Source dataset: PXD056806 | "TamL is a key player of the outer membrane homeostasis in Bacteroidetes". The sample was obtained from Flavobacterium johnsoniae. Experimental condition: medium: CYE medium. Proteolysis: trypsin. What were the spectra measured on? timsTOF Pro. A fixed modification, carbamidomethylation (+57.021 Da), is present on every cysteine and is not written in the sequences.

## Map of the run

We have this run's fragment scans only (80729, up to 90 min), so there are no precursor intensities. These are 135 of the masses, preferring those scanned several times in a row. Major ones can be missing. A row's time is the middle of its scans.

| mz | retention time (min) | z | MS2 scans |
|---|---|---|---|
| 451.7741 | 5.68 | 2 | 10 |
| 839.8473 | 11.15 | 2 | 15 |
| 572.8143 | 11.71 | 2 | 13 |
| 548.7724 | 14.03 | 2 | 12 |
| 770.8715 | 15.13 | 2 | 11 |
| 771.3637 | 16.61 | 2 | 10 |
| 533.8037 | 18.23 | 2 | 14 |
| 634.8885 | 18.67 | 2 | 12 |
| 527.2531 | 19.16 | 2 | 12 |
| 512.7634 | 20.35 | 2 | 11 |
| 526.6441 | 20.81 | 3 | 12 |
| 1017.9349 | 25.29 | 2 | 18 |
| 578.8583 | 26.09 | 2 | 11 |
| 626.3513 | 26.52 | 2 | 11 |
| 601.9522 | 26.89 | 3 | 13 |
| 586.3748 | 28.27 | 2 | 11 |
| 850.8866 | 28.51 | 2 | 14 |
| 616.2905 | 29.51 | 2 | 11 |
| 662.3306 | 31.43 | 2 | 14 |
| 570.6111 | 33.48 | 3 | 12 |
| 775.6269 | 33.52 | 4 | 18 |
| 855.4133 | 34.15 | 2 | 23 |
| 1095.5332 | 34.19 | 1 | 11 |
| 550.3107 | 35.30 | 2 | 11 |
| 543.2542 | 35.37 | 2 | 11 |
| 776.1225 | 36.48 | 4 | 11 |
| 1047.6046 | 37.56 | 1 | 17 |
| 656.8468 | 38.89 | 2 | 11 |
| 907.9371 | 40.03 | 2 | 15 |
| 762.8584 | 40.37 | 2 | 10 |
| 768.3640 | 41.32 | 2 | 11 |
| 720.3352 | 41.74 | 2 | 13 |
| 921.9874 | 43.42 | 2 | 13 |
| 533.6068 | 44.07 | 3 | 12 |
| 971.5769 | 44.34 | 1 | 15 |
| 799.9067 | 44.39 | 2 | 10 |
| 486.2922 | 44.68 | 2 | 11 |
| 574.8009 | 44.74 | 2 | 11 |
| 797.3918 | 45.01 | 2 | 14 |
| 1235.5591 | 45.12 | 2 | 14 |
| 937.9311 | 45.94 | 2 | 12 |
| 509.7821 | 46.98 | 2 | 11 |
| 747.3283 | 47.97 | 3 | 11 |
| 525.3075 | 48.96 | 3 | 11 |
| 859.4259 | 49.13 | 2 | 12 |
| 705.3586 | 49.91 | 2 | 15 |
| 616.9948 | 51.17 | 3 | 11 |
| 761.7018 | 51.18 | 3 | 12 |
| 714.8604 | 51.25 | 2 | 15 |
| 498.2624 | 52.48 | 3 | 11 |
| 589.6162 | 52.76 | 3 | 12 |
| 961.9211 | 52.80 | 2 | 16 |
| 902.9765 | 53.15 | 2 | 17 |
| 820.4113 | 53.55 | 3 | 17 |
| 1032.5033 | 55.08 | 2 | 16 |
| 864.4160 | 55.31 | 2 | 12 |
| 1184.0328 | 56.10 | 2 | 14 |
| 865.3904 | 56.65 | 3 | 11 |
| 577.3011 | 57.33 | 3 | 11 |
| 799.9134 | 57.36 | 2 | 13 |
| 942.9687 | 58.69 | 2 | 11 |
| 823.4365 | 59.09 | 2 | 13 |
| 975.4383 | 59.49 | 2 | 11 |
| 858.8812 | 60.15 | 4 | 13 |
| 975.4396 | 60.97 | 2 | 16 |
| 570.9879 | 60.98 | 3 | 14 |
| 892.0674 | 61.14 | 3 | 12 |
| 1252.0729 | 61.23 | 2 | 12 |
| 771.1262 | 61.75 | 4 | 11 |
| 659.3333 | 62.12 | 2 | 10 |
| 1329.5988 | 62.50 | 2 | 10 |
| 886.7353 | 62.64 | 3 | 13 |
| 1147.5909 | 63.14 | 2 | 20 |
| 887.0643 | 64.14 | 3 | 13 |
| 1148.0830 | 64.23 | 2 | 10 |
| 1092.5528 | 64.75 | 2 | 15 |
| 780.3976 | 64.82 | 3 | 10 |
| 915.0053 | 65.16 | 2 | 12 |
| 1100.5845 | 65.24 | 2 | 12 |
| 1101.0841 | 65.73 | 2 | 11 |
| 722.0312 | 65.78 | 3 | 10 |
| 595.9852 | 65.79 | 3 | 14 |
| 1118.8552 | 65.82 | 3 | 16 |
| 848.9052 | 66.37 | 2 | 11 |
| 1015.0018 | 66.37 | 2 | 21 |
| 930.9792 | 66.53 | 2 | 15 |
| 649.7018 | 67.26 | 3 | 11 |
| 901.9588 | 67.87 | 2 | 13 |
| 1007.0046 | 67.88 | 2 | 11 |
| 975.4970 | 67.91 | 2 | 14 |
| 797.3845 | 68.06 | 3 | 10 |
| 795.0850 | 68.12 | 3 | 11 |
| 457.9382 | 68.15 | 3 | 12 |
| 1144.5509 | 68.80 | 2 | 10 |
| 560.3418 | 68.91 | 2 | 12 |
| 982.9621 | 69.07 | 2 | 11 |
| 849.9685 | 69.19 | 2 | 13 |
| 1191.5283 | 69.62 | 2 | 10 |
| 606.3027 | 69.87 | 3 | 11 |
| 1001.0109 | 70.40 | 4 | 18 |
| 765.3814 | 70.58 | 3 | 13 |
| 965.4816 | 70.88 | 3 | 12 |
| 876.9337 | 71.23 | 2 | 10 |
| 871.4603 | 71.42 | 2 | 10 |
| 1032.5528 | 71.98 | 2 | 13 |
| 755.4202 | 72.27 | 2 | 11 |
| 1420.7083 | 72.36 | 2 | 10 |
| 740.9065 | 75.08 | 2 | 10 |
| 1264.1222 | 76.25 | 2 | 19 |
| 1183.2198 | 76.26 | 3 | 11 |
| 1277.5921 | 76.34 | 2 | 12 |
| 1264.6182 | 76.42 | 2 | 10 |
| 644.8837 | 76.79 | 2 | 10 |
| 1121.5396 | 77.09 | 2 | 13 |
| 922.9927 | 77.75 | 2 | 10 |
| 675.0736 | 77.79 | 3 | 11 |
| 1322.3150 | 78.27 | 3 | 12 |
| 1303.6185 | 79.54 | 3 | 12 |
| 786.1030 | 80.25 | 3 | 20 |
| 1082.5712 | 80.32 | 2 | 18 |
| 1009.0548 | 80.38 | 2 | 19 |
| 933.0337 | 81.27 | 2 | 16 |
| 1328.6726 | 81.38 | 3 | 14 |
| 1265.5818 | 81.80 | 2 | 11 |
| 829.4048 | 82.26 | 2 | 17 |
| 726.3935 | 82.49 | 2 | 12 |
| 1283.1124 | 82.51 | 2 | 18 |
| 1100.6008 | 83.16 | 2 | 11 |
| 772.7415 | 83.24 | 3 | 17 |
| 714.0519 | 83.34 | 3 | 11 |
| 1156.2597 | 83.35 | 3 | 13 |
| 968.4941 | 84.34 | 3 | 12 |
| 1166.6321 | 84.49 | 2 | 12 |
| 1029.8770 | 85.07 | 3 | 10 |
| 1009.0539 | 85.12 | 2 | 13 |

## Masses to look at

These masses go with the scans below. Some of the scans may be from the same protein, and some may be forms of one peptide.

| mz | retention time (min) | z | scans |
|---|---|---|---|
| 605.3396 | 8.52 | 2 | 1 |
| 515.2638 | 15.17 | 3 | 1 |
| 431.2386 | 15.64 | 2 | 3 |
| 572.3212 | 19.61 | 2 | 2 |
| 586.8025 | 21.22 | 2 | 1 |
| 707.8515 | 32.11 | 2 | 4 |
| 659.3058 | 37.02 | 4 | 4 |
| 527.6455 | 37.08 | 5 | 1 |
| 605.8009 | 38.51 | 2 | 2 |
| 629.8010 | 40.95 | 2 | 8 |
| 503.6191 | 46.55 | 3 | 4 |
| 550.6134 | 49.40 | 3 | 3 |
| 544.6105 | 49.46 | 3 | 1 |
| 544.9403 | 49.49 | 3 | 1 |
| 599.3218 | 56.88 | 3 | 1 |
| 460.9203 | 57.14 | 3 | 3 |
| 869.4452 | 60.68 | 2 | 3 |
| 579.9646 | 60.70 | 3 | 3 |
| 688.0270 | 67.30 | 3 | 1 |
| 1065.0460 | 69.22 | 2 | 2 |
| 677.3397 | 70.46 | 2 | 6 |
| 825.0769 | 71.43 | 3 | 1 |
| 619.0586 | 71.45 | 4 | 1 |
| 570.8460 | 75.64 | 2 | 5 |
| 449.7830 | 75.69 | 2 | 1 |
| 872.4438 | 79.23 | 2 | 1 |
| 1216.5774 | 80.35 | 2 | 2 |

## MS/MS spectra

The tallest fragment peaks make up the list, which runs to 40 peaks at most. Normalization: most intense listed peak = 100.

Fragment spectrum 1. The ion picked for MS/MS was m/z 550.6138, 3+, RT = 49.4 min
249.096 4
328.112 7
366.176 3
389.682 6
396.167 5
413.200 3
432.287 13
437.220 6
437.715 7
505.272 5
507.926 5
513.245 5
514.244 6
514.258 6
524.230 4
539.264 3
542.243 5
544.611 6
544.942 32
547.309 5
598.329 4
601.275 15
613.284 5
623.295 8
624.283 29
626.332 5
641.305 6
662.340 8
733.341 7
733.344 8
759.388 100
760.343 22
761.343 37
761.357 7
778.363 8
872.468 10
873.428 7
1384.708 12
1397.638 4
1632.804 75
Top hit: QHFIDHLPDDITAK
Posterior probability: 0.99
Source protein: Aminopeptidase N (Fjoh_1551, A5FJN6)
Ions assigned:
- y4, 432.287
- y5, 547.309
- y6, 662.340
- y7, 759.388
- y8, 872.468
- y9 2+, 505.272
- y12, 1384.708
- y13 3+, 507.926
- b3, 413.200
- b5, 641.305
- b6, 778.363
- b6 2+, 389.682
- b2-NH3, 249.096
- b3-NH3, 396.167
- b5-H2O, 623.295
- b5-NH3, 624.283
- b6-H2O, 760.343
- b6-NH3, 761.343
- b7-H2O, 873.428
- b7-H2O 2+, 437.220
- b7-NH3 2+, 437.715
- b10-NH3 2+, 601.275
- prec-H2O 3+, 544.611
- prec-NH3 3+, 544.942
- int(PDD), 328.112
- int(IDH), 366.176
- int(HFID), 513.245
- int(PDDIT), 542.243
- int(PDDITA), 613.284

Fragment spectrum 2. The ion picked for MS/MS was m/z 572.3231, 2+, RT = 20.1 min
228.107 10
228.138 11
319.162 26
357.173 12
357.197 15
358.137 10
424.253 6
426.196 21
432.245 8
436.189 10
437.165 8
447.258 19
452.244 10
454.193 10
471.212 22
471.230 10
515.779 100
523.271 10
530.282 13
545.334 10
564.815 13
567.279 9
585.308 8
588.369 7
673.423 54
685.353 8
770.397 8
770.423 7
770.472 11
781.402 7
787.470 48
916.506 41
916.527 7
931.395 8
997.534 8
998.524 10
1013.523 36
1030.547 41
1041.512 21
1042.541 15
Top hit: INENLIKGDK
Posterior probability: 0.99
Source protein: Aminopeptidase N (Fjoh_1551, A5FJN6)
Ions assigned:
- y3, 319.162
- y4, 447.258
- y6, 673.423
- y7, 787.470
- y8, 916.506
- y9, 1030.547
- y9 2+, 515.779
- b2, 228.138
- b3, 357.173
- b4, 471.212
- b9, 997.534
- y9-NH3, 1013.523
- b4-NH3, 454.193
- b5-NH3, 567.279
- int(NEN), 358.137

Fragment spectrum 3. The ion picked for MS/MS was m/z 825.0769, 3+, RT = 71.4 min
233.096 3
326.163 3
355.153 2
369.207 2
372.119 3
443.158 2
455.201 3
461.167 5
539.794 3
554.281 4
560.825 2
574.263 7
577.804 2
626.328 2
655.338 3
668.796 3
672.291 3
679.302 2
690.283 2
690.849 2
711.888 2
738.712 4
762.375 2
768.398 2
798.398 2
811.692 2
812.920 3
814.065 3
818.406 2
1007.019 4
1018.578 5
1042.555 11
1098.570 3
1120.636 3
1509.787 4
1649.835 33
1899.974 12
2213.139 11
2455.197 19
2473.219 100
Top hit: EMEAIDKEFNFTNGGNFIIKR
Posterior probability: 0.85
Source protein: Aminopeptidase N (Fjoh_1551, A5FJN6)
Ions assigned:
- y9, 1018.578
- y16, 1899.974
- y17 2+, 1007.019
- y18 2+, 1042.555
- y19, 2213.139
- b4, 461.167
- b5, 574.263
- y13-H2O, 1509.787
- y19-NH3 2+, 1098.570
- b3-H2O, 372.119
- b4-H2O, 443.158
- b11-H2O 2+, 668.796
- a2, 233.096
- prec, 2473.219

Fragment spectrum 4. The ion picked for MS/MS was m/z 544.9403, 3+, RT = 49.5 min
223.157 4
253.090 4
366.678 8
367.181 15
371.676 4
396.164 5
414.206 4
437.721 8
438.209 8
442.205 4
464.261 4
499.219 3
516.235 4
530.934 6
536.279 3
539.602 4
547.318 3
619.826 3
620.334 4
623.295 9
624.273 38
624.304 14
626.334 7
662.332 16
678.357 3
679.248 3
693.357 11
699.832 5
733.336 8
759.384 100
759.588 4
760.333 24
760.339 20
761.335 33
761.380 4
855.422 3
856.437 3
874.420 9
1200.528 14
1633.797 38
Against scan 1, the neutral mass is about 17.02 Da lighter. The peaks in common include that scan's y6 and y7. Moved by the same mass: that scan's b5 to 624.273, b6 to 761.335.
Top hit: (-17.03)-QHFIDHLPDDITAK
Posterior probability: 0.99
Source protein: Aminopeptidase N (Fjoh_1551, A5FJN6)
Ions assigned:
- y6, 662.332
- y7, 759.384
- y13 2+, 761.380
- b3, 396.164
- b5, 624.273
- b6, 761.335
- b7, 874.420
- b7 2+, 437.721
- y7-NH3 2+, 371.676
- a6, 733.336
- int(DH), 253.090

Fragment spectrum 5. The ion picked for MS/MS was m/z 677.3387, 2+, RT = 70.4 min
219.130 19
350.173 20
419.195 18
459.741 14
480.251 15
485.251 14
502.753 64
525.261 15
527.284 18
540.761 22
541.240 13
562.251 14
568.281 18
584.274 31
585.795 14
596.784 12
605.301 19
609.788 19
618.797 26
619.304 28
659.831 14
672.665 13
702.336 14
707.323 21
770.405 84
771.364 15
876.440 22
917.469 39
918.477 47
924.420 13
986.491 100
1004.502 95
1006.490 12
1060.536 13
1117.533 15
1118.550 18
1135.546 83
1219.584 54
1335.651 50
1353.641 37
Top hit: KSPETNLFSMTV
Posterior probability: 0.90
Source protein: Coproporphyrinogen-III oxidase (Fjoh_2542, A5FGU6)
Ions assigned:
- y2, 219.130
- y3, 350.173
- y5, 584.274
- b7, 770.405
- b8, 917.469
- b9, 1004.502
- b9 2+, 502.753
- b10, 1135.546
- b10 2+, 568.281
- b11 2+, 618.797
- y4-H2O, 419.195
- b5-H2O, 525.261
- b9-H2O, 986.491
- b10-H2O, 1117.533
- b11-H2O 2+, 609.788
- b11 2+ 13C, 619.304

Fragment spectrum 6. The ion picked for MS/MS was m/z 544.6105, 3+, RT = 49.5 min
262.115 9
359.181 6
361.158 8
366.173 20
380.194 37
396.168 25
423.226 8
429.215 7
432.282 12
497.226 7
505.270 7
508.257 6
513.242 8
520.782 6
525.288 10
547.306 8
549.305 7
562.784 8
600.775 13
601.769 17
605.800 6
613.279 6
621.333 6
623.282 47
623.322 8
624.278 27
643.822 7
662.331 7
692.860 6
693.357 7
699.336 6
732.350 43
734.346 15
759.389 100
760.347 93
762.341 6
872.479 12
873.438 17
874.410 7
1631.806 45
Top hit: unknown

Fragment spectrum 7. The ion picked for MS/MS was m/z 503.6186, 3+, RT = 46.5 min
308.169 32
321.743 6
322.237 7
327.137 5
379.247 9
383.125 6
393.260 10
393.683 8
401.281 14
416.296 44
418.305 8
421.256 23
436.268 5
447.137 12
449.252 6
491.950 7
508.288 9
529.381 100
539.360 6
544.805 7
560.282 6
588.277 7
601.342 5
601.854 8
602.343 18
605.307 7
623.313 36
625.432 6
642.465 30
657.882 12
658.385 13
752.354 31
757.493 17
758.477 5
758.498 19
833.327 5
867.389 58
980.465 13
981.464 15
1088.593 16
Top hit: GHILSDEDLIIRK
Posterior probability: 0.99
Source protein: Coproporphyrinogen-III oxidase (Fjoh_2542, A5FGU6)
Ions assigned:
- y3, 416.296
- y4, 529.381
- y5, 642.465
- y6, 757.493
- y6 2+, 379.247
- y9, 1088.593
- y9 2+, 544.805
- y10 2+, 601.342
- y11 2+, 657.882
- b3, 308.169
- b4, 421.256
- b5, 508.288
- b6, 623.313
- b7, 752.354
- b8, 867.389
- b9, 980.465
- y5-NH3, 625.432
- b6-H2O, 605.307
- a4, 393.260
- int(SDED), 447.137
- y11 2+ 13C, 658.385
- b9 13C, 981.464

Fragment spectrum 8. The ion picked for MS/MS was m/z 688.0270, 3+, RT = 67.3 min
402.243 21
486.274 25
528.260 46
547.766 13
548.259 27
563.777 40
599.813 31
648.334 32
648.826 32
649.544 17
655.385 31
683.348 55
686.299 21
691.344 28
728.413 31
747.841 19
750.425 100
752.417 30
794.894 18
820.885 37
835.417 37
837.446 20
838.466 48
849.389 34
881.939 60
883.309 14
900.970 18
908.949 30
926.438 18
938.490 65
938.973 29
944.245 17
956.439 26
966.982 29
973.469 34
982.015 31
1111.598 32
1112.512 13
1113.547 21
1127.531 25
Top hit: VSLTGRNPDDGISMIPYVK
Posterior probability: 0.99
Source protein: Aminopeptidase N (Fjoh_1551, A5FJN6)
Ions assigned:
- y6, 750.425
- y7, 837.446
- y16 2+, 881.939
- y17 2+, 938.490
- y18 2+, 982.015
- b7, 728.413
- b10 2+, 528.260
- b11, 1112.512
- b17 2+, 908.949
- y18-NH3 2+, 973.469
- b11-H2O 2+, 547.766
- b11-NH3 2+, 548.259

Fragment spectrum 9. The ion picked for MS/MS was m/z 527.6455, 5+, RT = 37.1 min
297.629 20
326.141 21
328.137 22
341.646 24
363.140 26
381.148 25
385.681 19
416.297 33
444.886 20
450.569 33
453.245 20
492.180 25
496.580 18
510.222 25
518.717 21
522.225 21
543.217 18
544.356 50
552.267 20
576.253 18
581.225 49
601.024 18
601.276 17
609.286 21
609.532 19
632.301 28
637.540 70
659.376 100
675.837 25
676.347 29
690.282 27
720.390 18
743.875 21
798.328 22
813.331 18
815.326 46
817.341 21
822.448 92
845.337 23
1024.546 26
Top hit: AENHEFSFEGHPNNTTYDQLKR
Posterior probability: 0.90
Source protein: Coproporphyrinogen-III oxidase (Fjoh_2542, A5FGU6)
Ions assigned:
- y3, 416.297
- y4, 544.356
- y5, 659.376
- y6, 822.448
- y8, 1024.546
- y11 3+, 450.569
- y12 2+, 743.875
- b5, 581.225
- b7, 815.326
- y7-H2O 2+, 453.245
- int(ENH-H2O), 363.140
- int(ENH), 381.148

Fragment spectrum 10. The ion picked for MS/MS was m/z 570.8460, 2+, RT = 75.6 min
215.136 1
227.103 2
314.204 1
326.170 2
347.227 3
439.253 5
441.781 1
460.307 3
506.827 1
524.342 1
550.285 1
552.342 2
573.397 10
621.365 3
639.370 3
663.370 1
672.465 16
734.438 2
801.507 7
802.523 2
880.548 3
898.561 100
Top hit: ELPEVLLSLK
Posterior probability: 0.99
Source protein: Coproporphyrinogen-III oxidase (Fjoh_2542, A5FGU6)
Ions assigned:
- y3, 347.227
- y5, 573.397
- y6, 672.465
- y7, 801.507
- y8, 898.561
- y8-H2O, 880.548
- b5-H2O, 550.285
- b6-H2O, 663.370
- a2, 215.136
- int(PE), 227.103
- int(PEV), 326.170
- int(LPEV), 439.253
- int(PEVLL), 552.342
- int(PEVLLS), 639.370

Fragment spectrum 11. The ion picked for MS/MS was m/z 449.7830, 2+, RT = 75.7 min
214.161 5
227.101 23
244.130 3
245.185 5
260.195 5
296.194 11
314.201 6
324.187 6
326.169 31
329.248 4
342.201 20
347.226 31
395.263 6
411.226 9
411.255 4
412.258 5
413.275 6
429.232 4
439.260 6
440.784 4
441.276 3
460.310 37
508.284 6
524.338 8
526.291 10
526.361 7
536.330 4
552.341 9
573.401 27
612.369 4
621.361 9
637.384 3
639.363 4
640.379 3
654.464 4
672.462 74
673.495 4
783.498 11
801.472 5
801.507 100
Against scan 10, the neutral mass is about 242.13 Da lighter. Recurring here: that scan's y3, y5, y6 and y7.
Top hit: PEVLLSLK
Posterior probability: 0.99
Source protein: Coproporphyrinogen-III oxidase (Fjoh_2542, A5FGU6)
Ions assigned:
- y2, 260.195
- y3, 347.226
- y4, 460.310
- y5, 573.401
- y6, 672.462
- y7, 801.507
- b2, 227.101
- b3, 326.169
- b4, 439.260
- b5, 552.341
- b6, 639.363
- y7-H2O, 783.498
- b6-H2O, 621.361
- a4, 411.255
- a5, 524.338
- prec-H2O 2+, 440.784
- int(EVL), 342.201
- int(VLLS), 413.275

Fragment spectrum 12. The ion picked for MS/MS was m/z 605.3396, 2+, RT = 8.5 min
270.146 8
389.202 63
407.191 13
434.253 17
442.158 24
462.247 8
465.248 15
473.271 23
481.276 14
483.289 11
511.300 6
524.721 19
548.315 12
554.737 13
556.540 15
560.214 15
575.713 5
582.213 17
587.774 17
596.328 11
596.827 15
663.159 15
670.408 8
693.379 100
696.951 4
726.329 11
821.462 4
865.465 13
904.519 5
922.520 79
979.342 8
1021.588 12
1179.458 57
Top hit: STVTKPNHIGR
Posterior probability: 0.99
Source protein: Transcriptional regulator, XRE family (Fjoh_3720, A5FDI5)
Ions assigned:
- y5, 596.328
- y6, 693.379
- y7, 821.462
- y8, 922.520
- y9, 1021.588
- y9 2+, 511.300
- b4, 389.202
- b8, 865.465
- y8-H2O, 904.519
- b3-H2O, 270.146
- prec-NH3 2+, 596.827
- int(PNHI), 462.247

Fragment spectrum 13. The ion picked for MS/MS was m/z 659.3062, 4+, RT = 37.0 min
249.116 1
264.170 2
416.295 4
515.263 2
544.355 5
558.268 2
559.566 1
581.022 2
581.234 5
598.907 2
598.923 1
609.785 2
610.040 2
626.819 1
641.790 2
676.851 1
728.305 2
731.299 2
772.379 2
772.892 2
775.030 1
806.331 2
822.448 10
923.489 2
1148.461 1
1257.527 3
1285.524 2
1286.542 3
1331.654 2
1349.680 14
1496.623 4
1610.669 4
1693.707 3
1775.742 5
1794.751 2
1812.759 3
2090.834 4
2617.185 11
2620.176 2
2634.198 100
The same neutral mass as scan 9, at another charge and at about the same time. Recurring here: that scan's b5, y3, y4 and y6.
Top hit: AENHEFSFEGHPNNTTYDQLKR
Posterior probability: 0.99
Source protein: Coproporphyrinogen-III oxidase (Fjoh_2542, A5FGU6)
Ions assigned:
- y3, 416.295
- y4, 544.355
- y6, 822.448
- y7, 923.489
- y10 2+, 626.819
- y11, 1349.680
- y13 2+, 772.379
- y13 3+, 515.263
- y14 3+, 558.268
- b5, 581.234
- b6, 728.305
- b10, 1148.461
- b11, 1285.524
- b13, 1496.623
- b14, 1610.669
- b16, 1812.759
- b18, 2090.834
- y4-NH3 2+, 264.170
- y11-H2O, 1331.654
- b15-H2O, 1693.707
- b16-H2O, 1794.751
- a11, 1257.527
- prec, 2634.198

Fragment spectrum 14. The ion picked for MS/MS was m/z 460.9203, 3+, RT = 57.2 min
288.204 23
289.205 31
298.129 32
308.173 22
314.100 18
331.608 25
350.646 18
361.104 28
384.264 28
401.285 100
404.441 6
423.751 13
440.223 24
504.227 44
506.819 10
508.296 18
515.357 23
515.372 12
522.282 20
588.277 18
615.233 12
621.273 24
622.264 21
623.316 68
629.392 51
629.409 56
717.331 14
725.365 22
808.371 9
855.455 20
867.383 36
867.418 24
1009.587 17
Relative to scan 7, the neutral mass is about 128.09 Da lighter. Shared peaks include that scan's b3, b5, b6 and b8. Moved by the same mass: that scan's y3 to 288.204 (y2 here), y4 to 401.285 (y3 here), y6 to 629.392 (y5 here).
Top hit: GHILSDEDLIIR
Posterior probability: 0.99
Source protein: Coproporphyrinogen-III oxidase (Fjoh_2542, A5FGU6)
Ions assigned:
- y2, 288.204
- y3, 401.285
- y5, 629.392
- b3, 308.173
- b5, 508.296
- b6, 623.316
- b8, 867.383
- y3-NH3, 384.264
- y7-H2O, 855.455

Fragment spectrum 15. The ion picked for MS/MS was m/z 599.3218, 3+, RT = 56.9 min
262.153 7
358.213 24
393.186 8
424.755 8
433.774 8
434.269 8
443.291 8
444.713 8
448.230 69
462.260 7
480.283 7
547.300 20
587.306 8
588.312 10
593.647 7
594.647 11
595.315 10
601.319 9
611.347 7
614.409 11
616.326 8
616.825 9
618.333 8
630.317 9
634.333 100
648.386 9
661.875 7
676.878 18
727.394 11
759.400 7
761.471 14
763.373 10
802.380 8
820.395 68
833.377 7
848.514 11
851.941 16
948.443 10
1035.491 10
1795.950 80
Top hit: KKPFLFSQGESVWSR
Posterior probability: 0.99
Source protein: Aminopeptidase N (Fjoh_1551, A5FJN6)
Ions assigned:
- y2, 262.153
- y3, 448.230
- y4, 547.300
- y5, 634.333
- y6, 763.373
- y7, 820.395
- y8, 948.443
- y9, 1035.491
- b5, 614.409
- b6, 761.471
- b7, 848.514
- b7 2+, 424.755
- y5-H2O, 616.326
- y7-H2O, 802.380
- b11-NH3 2+, 616.825
- b13-NH3 2+, 759.400
- prec-NH3 3+, 593.647
- prec, 1795.950
- int(PFL), 358.213

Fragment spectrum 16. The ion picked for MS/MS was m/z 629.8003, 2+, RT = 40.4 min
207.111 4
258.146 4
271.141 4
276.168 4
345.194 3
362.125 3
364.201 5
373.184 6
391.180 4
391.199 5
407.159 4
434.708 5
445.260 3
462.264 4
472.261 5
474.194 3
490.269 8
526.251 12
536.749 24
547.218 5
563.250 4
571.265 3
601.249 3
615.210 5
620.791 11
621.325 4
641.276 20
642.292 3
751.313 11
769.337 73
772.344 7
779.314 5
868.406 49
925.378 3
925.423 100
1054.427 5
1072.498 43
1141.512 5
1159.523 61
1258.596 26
Top hit: VSFGVQDYSEK
Posterior probability: 0.99
Source protein: Coproporphyrinogen-III oxidase (Fjoh_2542, A5FGU6)
Ions assigned:
- y4, 526.251
- y5, 641.276
- y6, 769.337
- y7, 868.406
- y7 2+, 434.708
- y8, 925.423
- y9, 1072.498
- y9 2+, 536.749
- y10, 1159.523
- b4, 391.199
- b5, 490.269
- y2-H2O, 258.146
- y6-H2O, 751.313
- y10-H2O, 1141.512
- y10-H2O 2+, 571.265
- b4-H2O, 373.184
- b5-H2O, 472.261
- prec-H2O 2+, 620.791
- prec, 1258.596
- int(QDY), 407.159

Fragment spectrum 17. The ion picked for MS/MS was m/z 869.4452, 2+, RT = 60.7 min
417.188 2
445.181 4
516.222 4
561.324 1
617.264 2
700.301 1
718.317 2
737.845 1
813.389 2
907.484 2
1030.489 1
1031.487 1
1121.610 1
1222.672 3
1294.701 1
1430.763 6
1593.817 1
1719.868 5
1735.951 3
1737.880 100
Top hit: SGYHATTIQAFESVVK
Posterior probability: 0.99
Source protein: Aminopeptidase N (Fjoh_1551, A5FJN6)
Ions assigned:
- y5, 561.324
- y8, 907.484
- y10, 1121.610
- y11, 1222.672
- y13, 1430.763
- y14, 1593.817
- b4, 445.181
- b5, 516.222
- b6, 617.264
- b7, 718.317
- b10, 1030.489
- b7-H2O, 700.301
- b8-H2O, 813.389
- b14-H2O 2+, 737.845
- a4, 417.188
- prec, 1737.880
- b10 13C, 1031.487

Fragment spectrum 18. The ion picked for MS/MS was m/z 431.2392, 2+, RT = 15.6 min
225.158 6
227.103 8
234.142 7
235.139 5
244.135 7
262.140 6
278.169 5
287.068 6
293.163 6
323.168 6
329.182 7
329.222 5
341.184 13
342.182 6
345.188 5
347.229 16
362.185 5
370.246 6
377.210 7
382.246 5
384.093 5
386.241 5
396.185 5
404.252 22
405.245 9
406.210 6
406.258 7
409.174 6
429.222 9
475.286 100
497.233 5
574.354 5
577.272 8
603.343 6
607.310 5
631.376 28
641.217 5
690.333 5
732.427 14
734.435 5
Top hit: ETGVAGLSK
Posterior probability: 0.99
Source protein: Aminopeptidase N (Fjoh_1551, A5FJN6)
Ions assigned:
- y2, 234.142
- y3, 347.229
- y4, 404.252
- y5, 475.286
- y6, 574.354
- y7, 631.376
- y8, 732.427
- y3-H2O, 329.222
- y4-H2O, 386.241
- b6-H2O, 497.233
- int(TGVA), 329.182

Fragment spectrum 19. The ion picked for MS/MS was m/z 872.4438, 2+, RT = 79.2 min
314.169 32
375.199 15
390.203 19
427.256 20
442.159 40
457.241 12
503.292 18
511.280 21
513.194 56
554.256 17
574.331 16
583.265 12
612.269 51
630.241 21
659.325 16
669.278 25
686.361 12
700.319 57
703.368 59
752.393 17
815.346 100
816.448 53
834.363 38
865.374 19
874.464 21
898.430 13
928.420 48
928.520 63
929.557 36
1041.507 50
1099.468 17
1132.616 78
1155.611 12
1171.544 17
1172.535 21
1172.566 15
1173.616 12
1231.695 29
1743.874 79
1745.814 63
Top hit: DYYAVGFPTGINIWK
Posterior probability: 0.90
Source protein: Outer membrane protein beta-barrel domain-containing protein (Fjoh_3381, A5FEI0)
Ions assigned:
- y8, 928.520
- y10, 1132.616
- y11, 1231.695
- b3, 442.159
- b4, 513.194
- b5, 612.269
- b6, 669.278
- prec, 1743.874
- int(AVGF), 375.199

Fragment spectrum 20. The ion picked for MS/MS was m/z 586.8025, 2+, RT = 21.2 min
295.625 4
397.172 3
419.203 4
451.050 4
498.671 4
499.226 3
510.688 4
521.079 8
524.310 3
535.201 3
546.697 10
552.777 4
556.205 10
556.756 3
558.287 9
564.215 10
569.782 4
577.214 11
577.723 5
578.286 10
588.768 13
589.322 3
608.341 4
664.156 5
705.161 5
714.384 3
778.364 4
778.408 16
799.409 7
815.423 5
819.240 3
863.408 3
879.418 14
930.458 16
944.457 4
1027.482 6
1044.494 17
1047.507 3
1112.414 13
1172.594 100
Top hit: KNDTGVYTFK
Posterior probability: 0.99
Source protein: Aminopeptidase N (Fjoh_1551, A5FJN6)
Ions assigned:
- y4, 558.287
- y6, 714.384
- y7, 815.423
- y8, 930.458
- y9, 1044.494
- b7, 778.364
- b8, 879.418
- y9-NH3, 1027.482
- prec-NH3 2+, 578.286
- prec, 1172.594

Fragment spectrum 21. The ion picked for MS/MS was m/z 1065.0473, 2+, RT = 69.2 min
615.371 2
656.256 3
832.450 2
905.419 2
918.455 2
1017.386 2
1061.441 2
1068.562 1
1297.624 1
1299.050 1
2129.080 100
Top hit: LLLSANGYHEIGMDHFALK
Posterior probability: 0.60
Source protein: Coproporphyrinogen-III oxidase (Fjoh_2542, A5FGU6), if the peptide is right
Ions assigned:
- y5, 615.371
- y8, 918.455
- y11, 1297.624
- b8, 832.450
- prec, 2129.080

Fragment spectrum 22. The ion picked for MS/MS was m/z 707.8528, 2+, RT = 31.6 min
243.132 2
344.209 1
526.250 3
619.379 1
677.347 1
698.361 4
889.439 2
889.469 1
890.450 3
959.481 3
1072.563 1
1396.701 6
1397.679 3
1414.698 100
Top hit: RVSFGVQDYSEK
Posterior probability: 0.60
Source protein: Coproporphyrinogen-III oxidase (Fjoh_2542, A5FGU6), if the peptide is right
Ions assigned:
- y4, 526.250
- b8, 889.439
- prec, 1414.698

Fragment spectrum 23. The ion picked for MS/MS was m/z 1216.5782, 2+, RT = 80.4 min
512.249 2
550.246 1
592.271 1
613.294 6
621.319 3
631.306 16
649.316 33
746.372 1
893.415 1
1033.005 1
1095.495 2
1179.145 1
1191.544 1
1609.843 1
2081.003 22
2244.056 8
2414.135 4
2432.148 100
Top hit: TSYPTVPYWNEAAFTIEEWK
Posterior probability: 0.90
Source protein: Coproporphyrinogen-III oxidase (Fjoh_2542, A5FGU6)
Ions assigned:
- y17, 2081.003
- y18, 2244.056
- b5, 550.246
- b6, 649.316
- b7, 746.372
- b9, 1095.495
- b6-H2O, 631.306
- b10-H2O, 1191.544
- a6, 621.319
- prec, 2432.148

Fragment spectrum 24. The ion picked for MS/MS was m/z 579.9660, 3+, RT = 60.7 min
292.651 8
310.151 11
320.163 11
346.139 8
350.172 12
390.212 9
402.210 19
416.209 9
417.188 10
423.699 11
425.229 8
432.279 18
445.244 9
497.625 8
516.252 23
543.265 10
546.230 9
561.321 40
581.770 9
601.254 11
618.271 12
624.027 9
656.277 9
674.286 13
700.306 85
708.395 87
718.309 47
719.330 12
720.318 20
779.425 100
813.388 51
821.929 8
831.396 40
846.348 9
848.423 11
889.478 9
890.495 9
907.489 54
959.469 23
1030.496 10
Same neutral mass as scan 17, at another charge and at about the same time. Shared peaks include scan 17's b7, b10, y5 and y8.
Top hit: SGYHATTIQAFESVVK
Posterior probability: 0.90
Source protein: Aminopeptidase N (Fjoh_1551, A5FJN6)
Ions assigned:
- y4, 432.279
- y5, 561.321
- y6, 708.395
- y7, 779.425
- y7 2+, 390.212
- y8, 907.489
- b7, 718.309
- b8, 831.396
- b8 2+, 416.209
- b9, 959.469
- b10, 1030.496
- y8-H2O, 889.478
- y8-H2O 2+, 445.244
- b7-H2O, 700.306
- b8-H2O, 813.388
- int(HAT), 310.151

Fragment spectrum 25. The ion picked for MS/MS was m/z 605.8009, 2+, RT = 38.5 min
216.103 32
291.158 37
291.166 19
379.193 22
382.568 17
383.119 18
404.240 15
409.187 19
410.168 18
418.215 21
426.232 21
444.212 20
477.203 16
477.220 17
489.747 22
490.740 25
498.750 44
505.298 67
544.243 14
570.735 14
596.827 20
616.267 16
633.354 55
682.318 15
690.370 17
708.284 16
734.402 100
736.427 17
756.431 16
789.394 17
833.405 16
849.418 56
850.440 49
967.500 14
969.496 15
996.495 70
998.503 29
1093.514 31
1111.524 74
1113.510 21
Top hit: VDFDTQTISGK
Posterior probability: 0.99
Source protein: Aminopeptidase N (Fjoh_1551, A5FJN6)
Ions assigned:
- y3, 291.166
- y5, 505.298
- y6, 633.354
- y7, 734.402
- y9, 996.495
- y9 2+, 498.750
- y10, 1111.524
- b4, 477.203
- y9-H2O 2+, 489.747
- y10-H2O, 1093.514

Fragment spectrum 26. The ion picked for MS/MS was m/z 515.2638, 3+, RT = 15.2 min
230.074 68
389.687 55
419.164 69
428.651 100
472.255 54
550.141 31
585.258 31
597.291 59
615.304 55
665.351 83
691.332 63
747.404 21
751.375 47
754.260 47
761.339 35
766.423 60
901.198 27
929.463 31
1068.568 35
Top hit: KNDTGVYTFKQDK
Posterior probability: 0.90
Source protein: Aminopeptidase N (Fjoh_1551, A5FJN6)
Ions assigned:
- y5, 665.351
- y7, 929.463
- b6, 615.304
- b7 2+, 389.687
- b6-H2O, 597.291
- b7-NH3, 761.339

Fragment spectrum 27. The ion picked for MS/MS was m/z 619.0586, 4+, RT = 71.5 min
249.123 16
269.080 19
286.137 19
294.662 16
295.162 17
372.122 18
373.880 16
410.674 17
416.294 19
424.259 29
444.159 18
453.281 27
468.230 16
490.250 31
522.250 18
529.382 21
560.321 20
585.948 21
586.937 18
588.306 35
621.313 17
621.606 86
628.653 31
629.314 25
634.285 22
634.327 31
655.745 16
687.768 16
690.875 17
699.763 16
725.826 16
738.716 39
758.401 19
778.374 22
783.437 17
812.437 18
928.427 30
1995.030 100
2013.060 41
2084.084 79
Top hit: EMEAIDKEFNFTNGGNFIIKR
Posterior probability: 0.90
Source protein: Aminopeptidase N (Fjoh_1551, A5FJN6)
Ions assigned:
- y3, 416.294
- y4, 529.382
- y7 2+, 424.259
- y10 2+, 560.321
- y10 3+, 373.880
- y12 2+, 690.875
- y17, 2013.060
- y18, 2084.084
- y17-H2O, 1995.030
- b3-H2O, 372.122

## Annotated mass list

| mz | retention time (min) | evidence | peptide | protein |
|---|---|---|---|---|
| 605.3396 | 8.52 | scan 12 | STVTKPNHIGR | Transcriptional regulator, XRE family (A5FDI5) |
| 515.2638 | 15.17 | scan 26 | KNDTGVYTFKQDK | Aminopeptidase N (A5FJN6) |
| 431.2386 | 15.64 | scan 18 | ETGVAGLSK | Aminopeptidase N (A5FJN6) |
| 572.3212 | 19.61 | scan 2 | INENLIKGDK | Aminopeptidase N (A5FJN6) |
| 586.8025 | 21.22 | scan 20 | KNDTGVYTFK | Aminopeptidase N (A5FJN6) |
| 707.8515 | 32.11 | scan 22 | RVSFGVQDYSEK (uncertain) | Coproporphyrinogen-III oxidase (A5FGU6), if the peptide is right |
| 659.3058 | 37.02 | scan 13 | AENHEFSFEGHPNNTTYDQLKR | Coproporphyrinogen-III oxidase (A5FGU6) |
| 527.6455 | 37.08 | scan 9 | AENHEFSFEGHPNNTTYDQLKR | Coproporphyrinogen-III oxidase (A5FGU6) |
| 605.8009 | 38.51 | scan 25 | VDFDTQTISGK | Aminopeptidase N (A5FJN6) |
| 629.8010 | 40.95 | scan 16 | VSFGVQDYSEK | Coproporphyrinogen-III oxidase (A5FGU6) |
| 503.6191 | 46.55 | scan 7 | GHILSDEDLIIRK | Coproporphyrinogen-III oxidase (A5FGU6) |
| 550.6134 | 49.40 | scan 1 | QHFIDHLPDDITAK | Aminopeptidase N (A5FJN6) |
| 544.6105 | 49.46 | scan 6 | unknown | - |
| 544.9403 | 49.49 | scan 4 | (-17.03)-QHFIDHLPDDITAK | Aminopeptidase N (A5FJN6) |
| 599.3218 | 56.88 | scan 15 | KKPFLFSQGESVWSR | Aminopeptidase N (A5FJN6) |
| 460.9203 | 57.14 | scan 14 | GHILSDEDLIIR | Coproporphyrinogen-III oxidase (A5FGU6) |
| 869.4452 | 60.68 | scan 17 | SGYHATTIQAFESVVK | Aminopeptidase N (A5FJN6) |
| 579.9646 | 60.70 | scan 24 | SGYHATTIQAFESVVK | Aminopeptidase N (A5FJN6) |
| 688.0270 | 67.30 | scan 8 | VSLTGRNPDDGISMIPYVK | Aminopeptidase N (A5FJN6) |
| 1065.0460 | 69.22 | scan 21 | LLLSANGYHEIGMDHFALK (uncertain) | Coproporphyrinogen-III oxidase (A5FGU6), if the peptide is right |
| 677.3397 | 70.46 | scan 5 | KSPETNLFSMTV | Coproporphyrinogen-III oxidase (A5FGU6) |
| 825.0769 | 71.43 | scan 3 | EMEAIDKEFNFTNGGNFIIKR | Aminopeptidase N (A5FJN6) |
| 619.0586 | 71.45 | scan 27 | EMEAIDKEFNFTNGGNFIIKR | Aminopeptidase N (A5FJN6) |
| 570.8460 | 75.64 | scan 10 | ELPEVLLSLK | Coproporphyrinogen-III oxidase (A5FGU6) |
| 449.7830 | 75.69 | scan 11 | PEVLLSLK | Coproporphyrinogen-III oxidase (A5FGU6) |
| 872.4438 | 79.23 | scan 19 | DYYAVGFPTGINIWK | Outer membrane protein beta-barrel domain-containing protein (A5FEI0) |
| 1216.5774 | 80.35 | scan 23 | TSYPTVPYWNEAAFTIEEWK | Coproporphyrinogen-III oxidase (A5FGU6) |

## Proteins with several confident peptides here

- Scans 1, 2, 3, 4, 8, 15, 17, 18, 20, 24, 25, 26 and 27: 10 peptides of Aminopeptidase N (Fjoh_1551, A5FJN6). These scans cover residues 51-61, 147-161, 198-210, 382-400, 442-451, 492-500, 509-543 and 600-615 of its 615 residues.
- Scans 5, 7, 9, 10, 11, 13, 14, 16 and 23: 8 peptides of Coproporphyrinogen-III oxidase (Fjoh_2542, A5FGU6). These scans cover residues 17-36, 137-158, 167-177, 361-373, 395-404 and 443-454 of its 454 residues. Scans 21 and 22 may belong here too.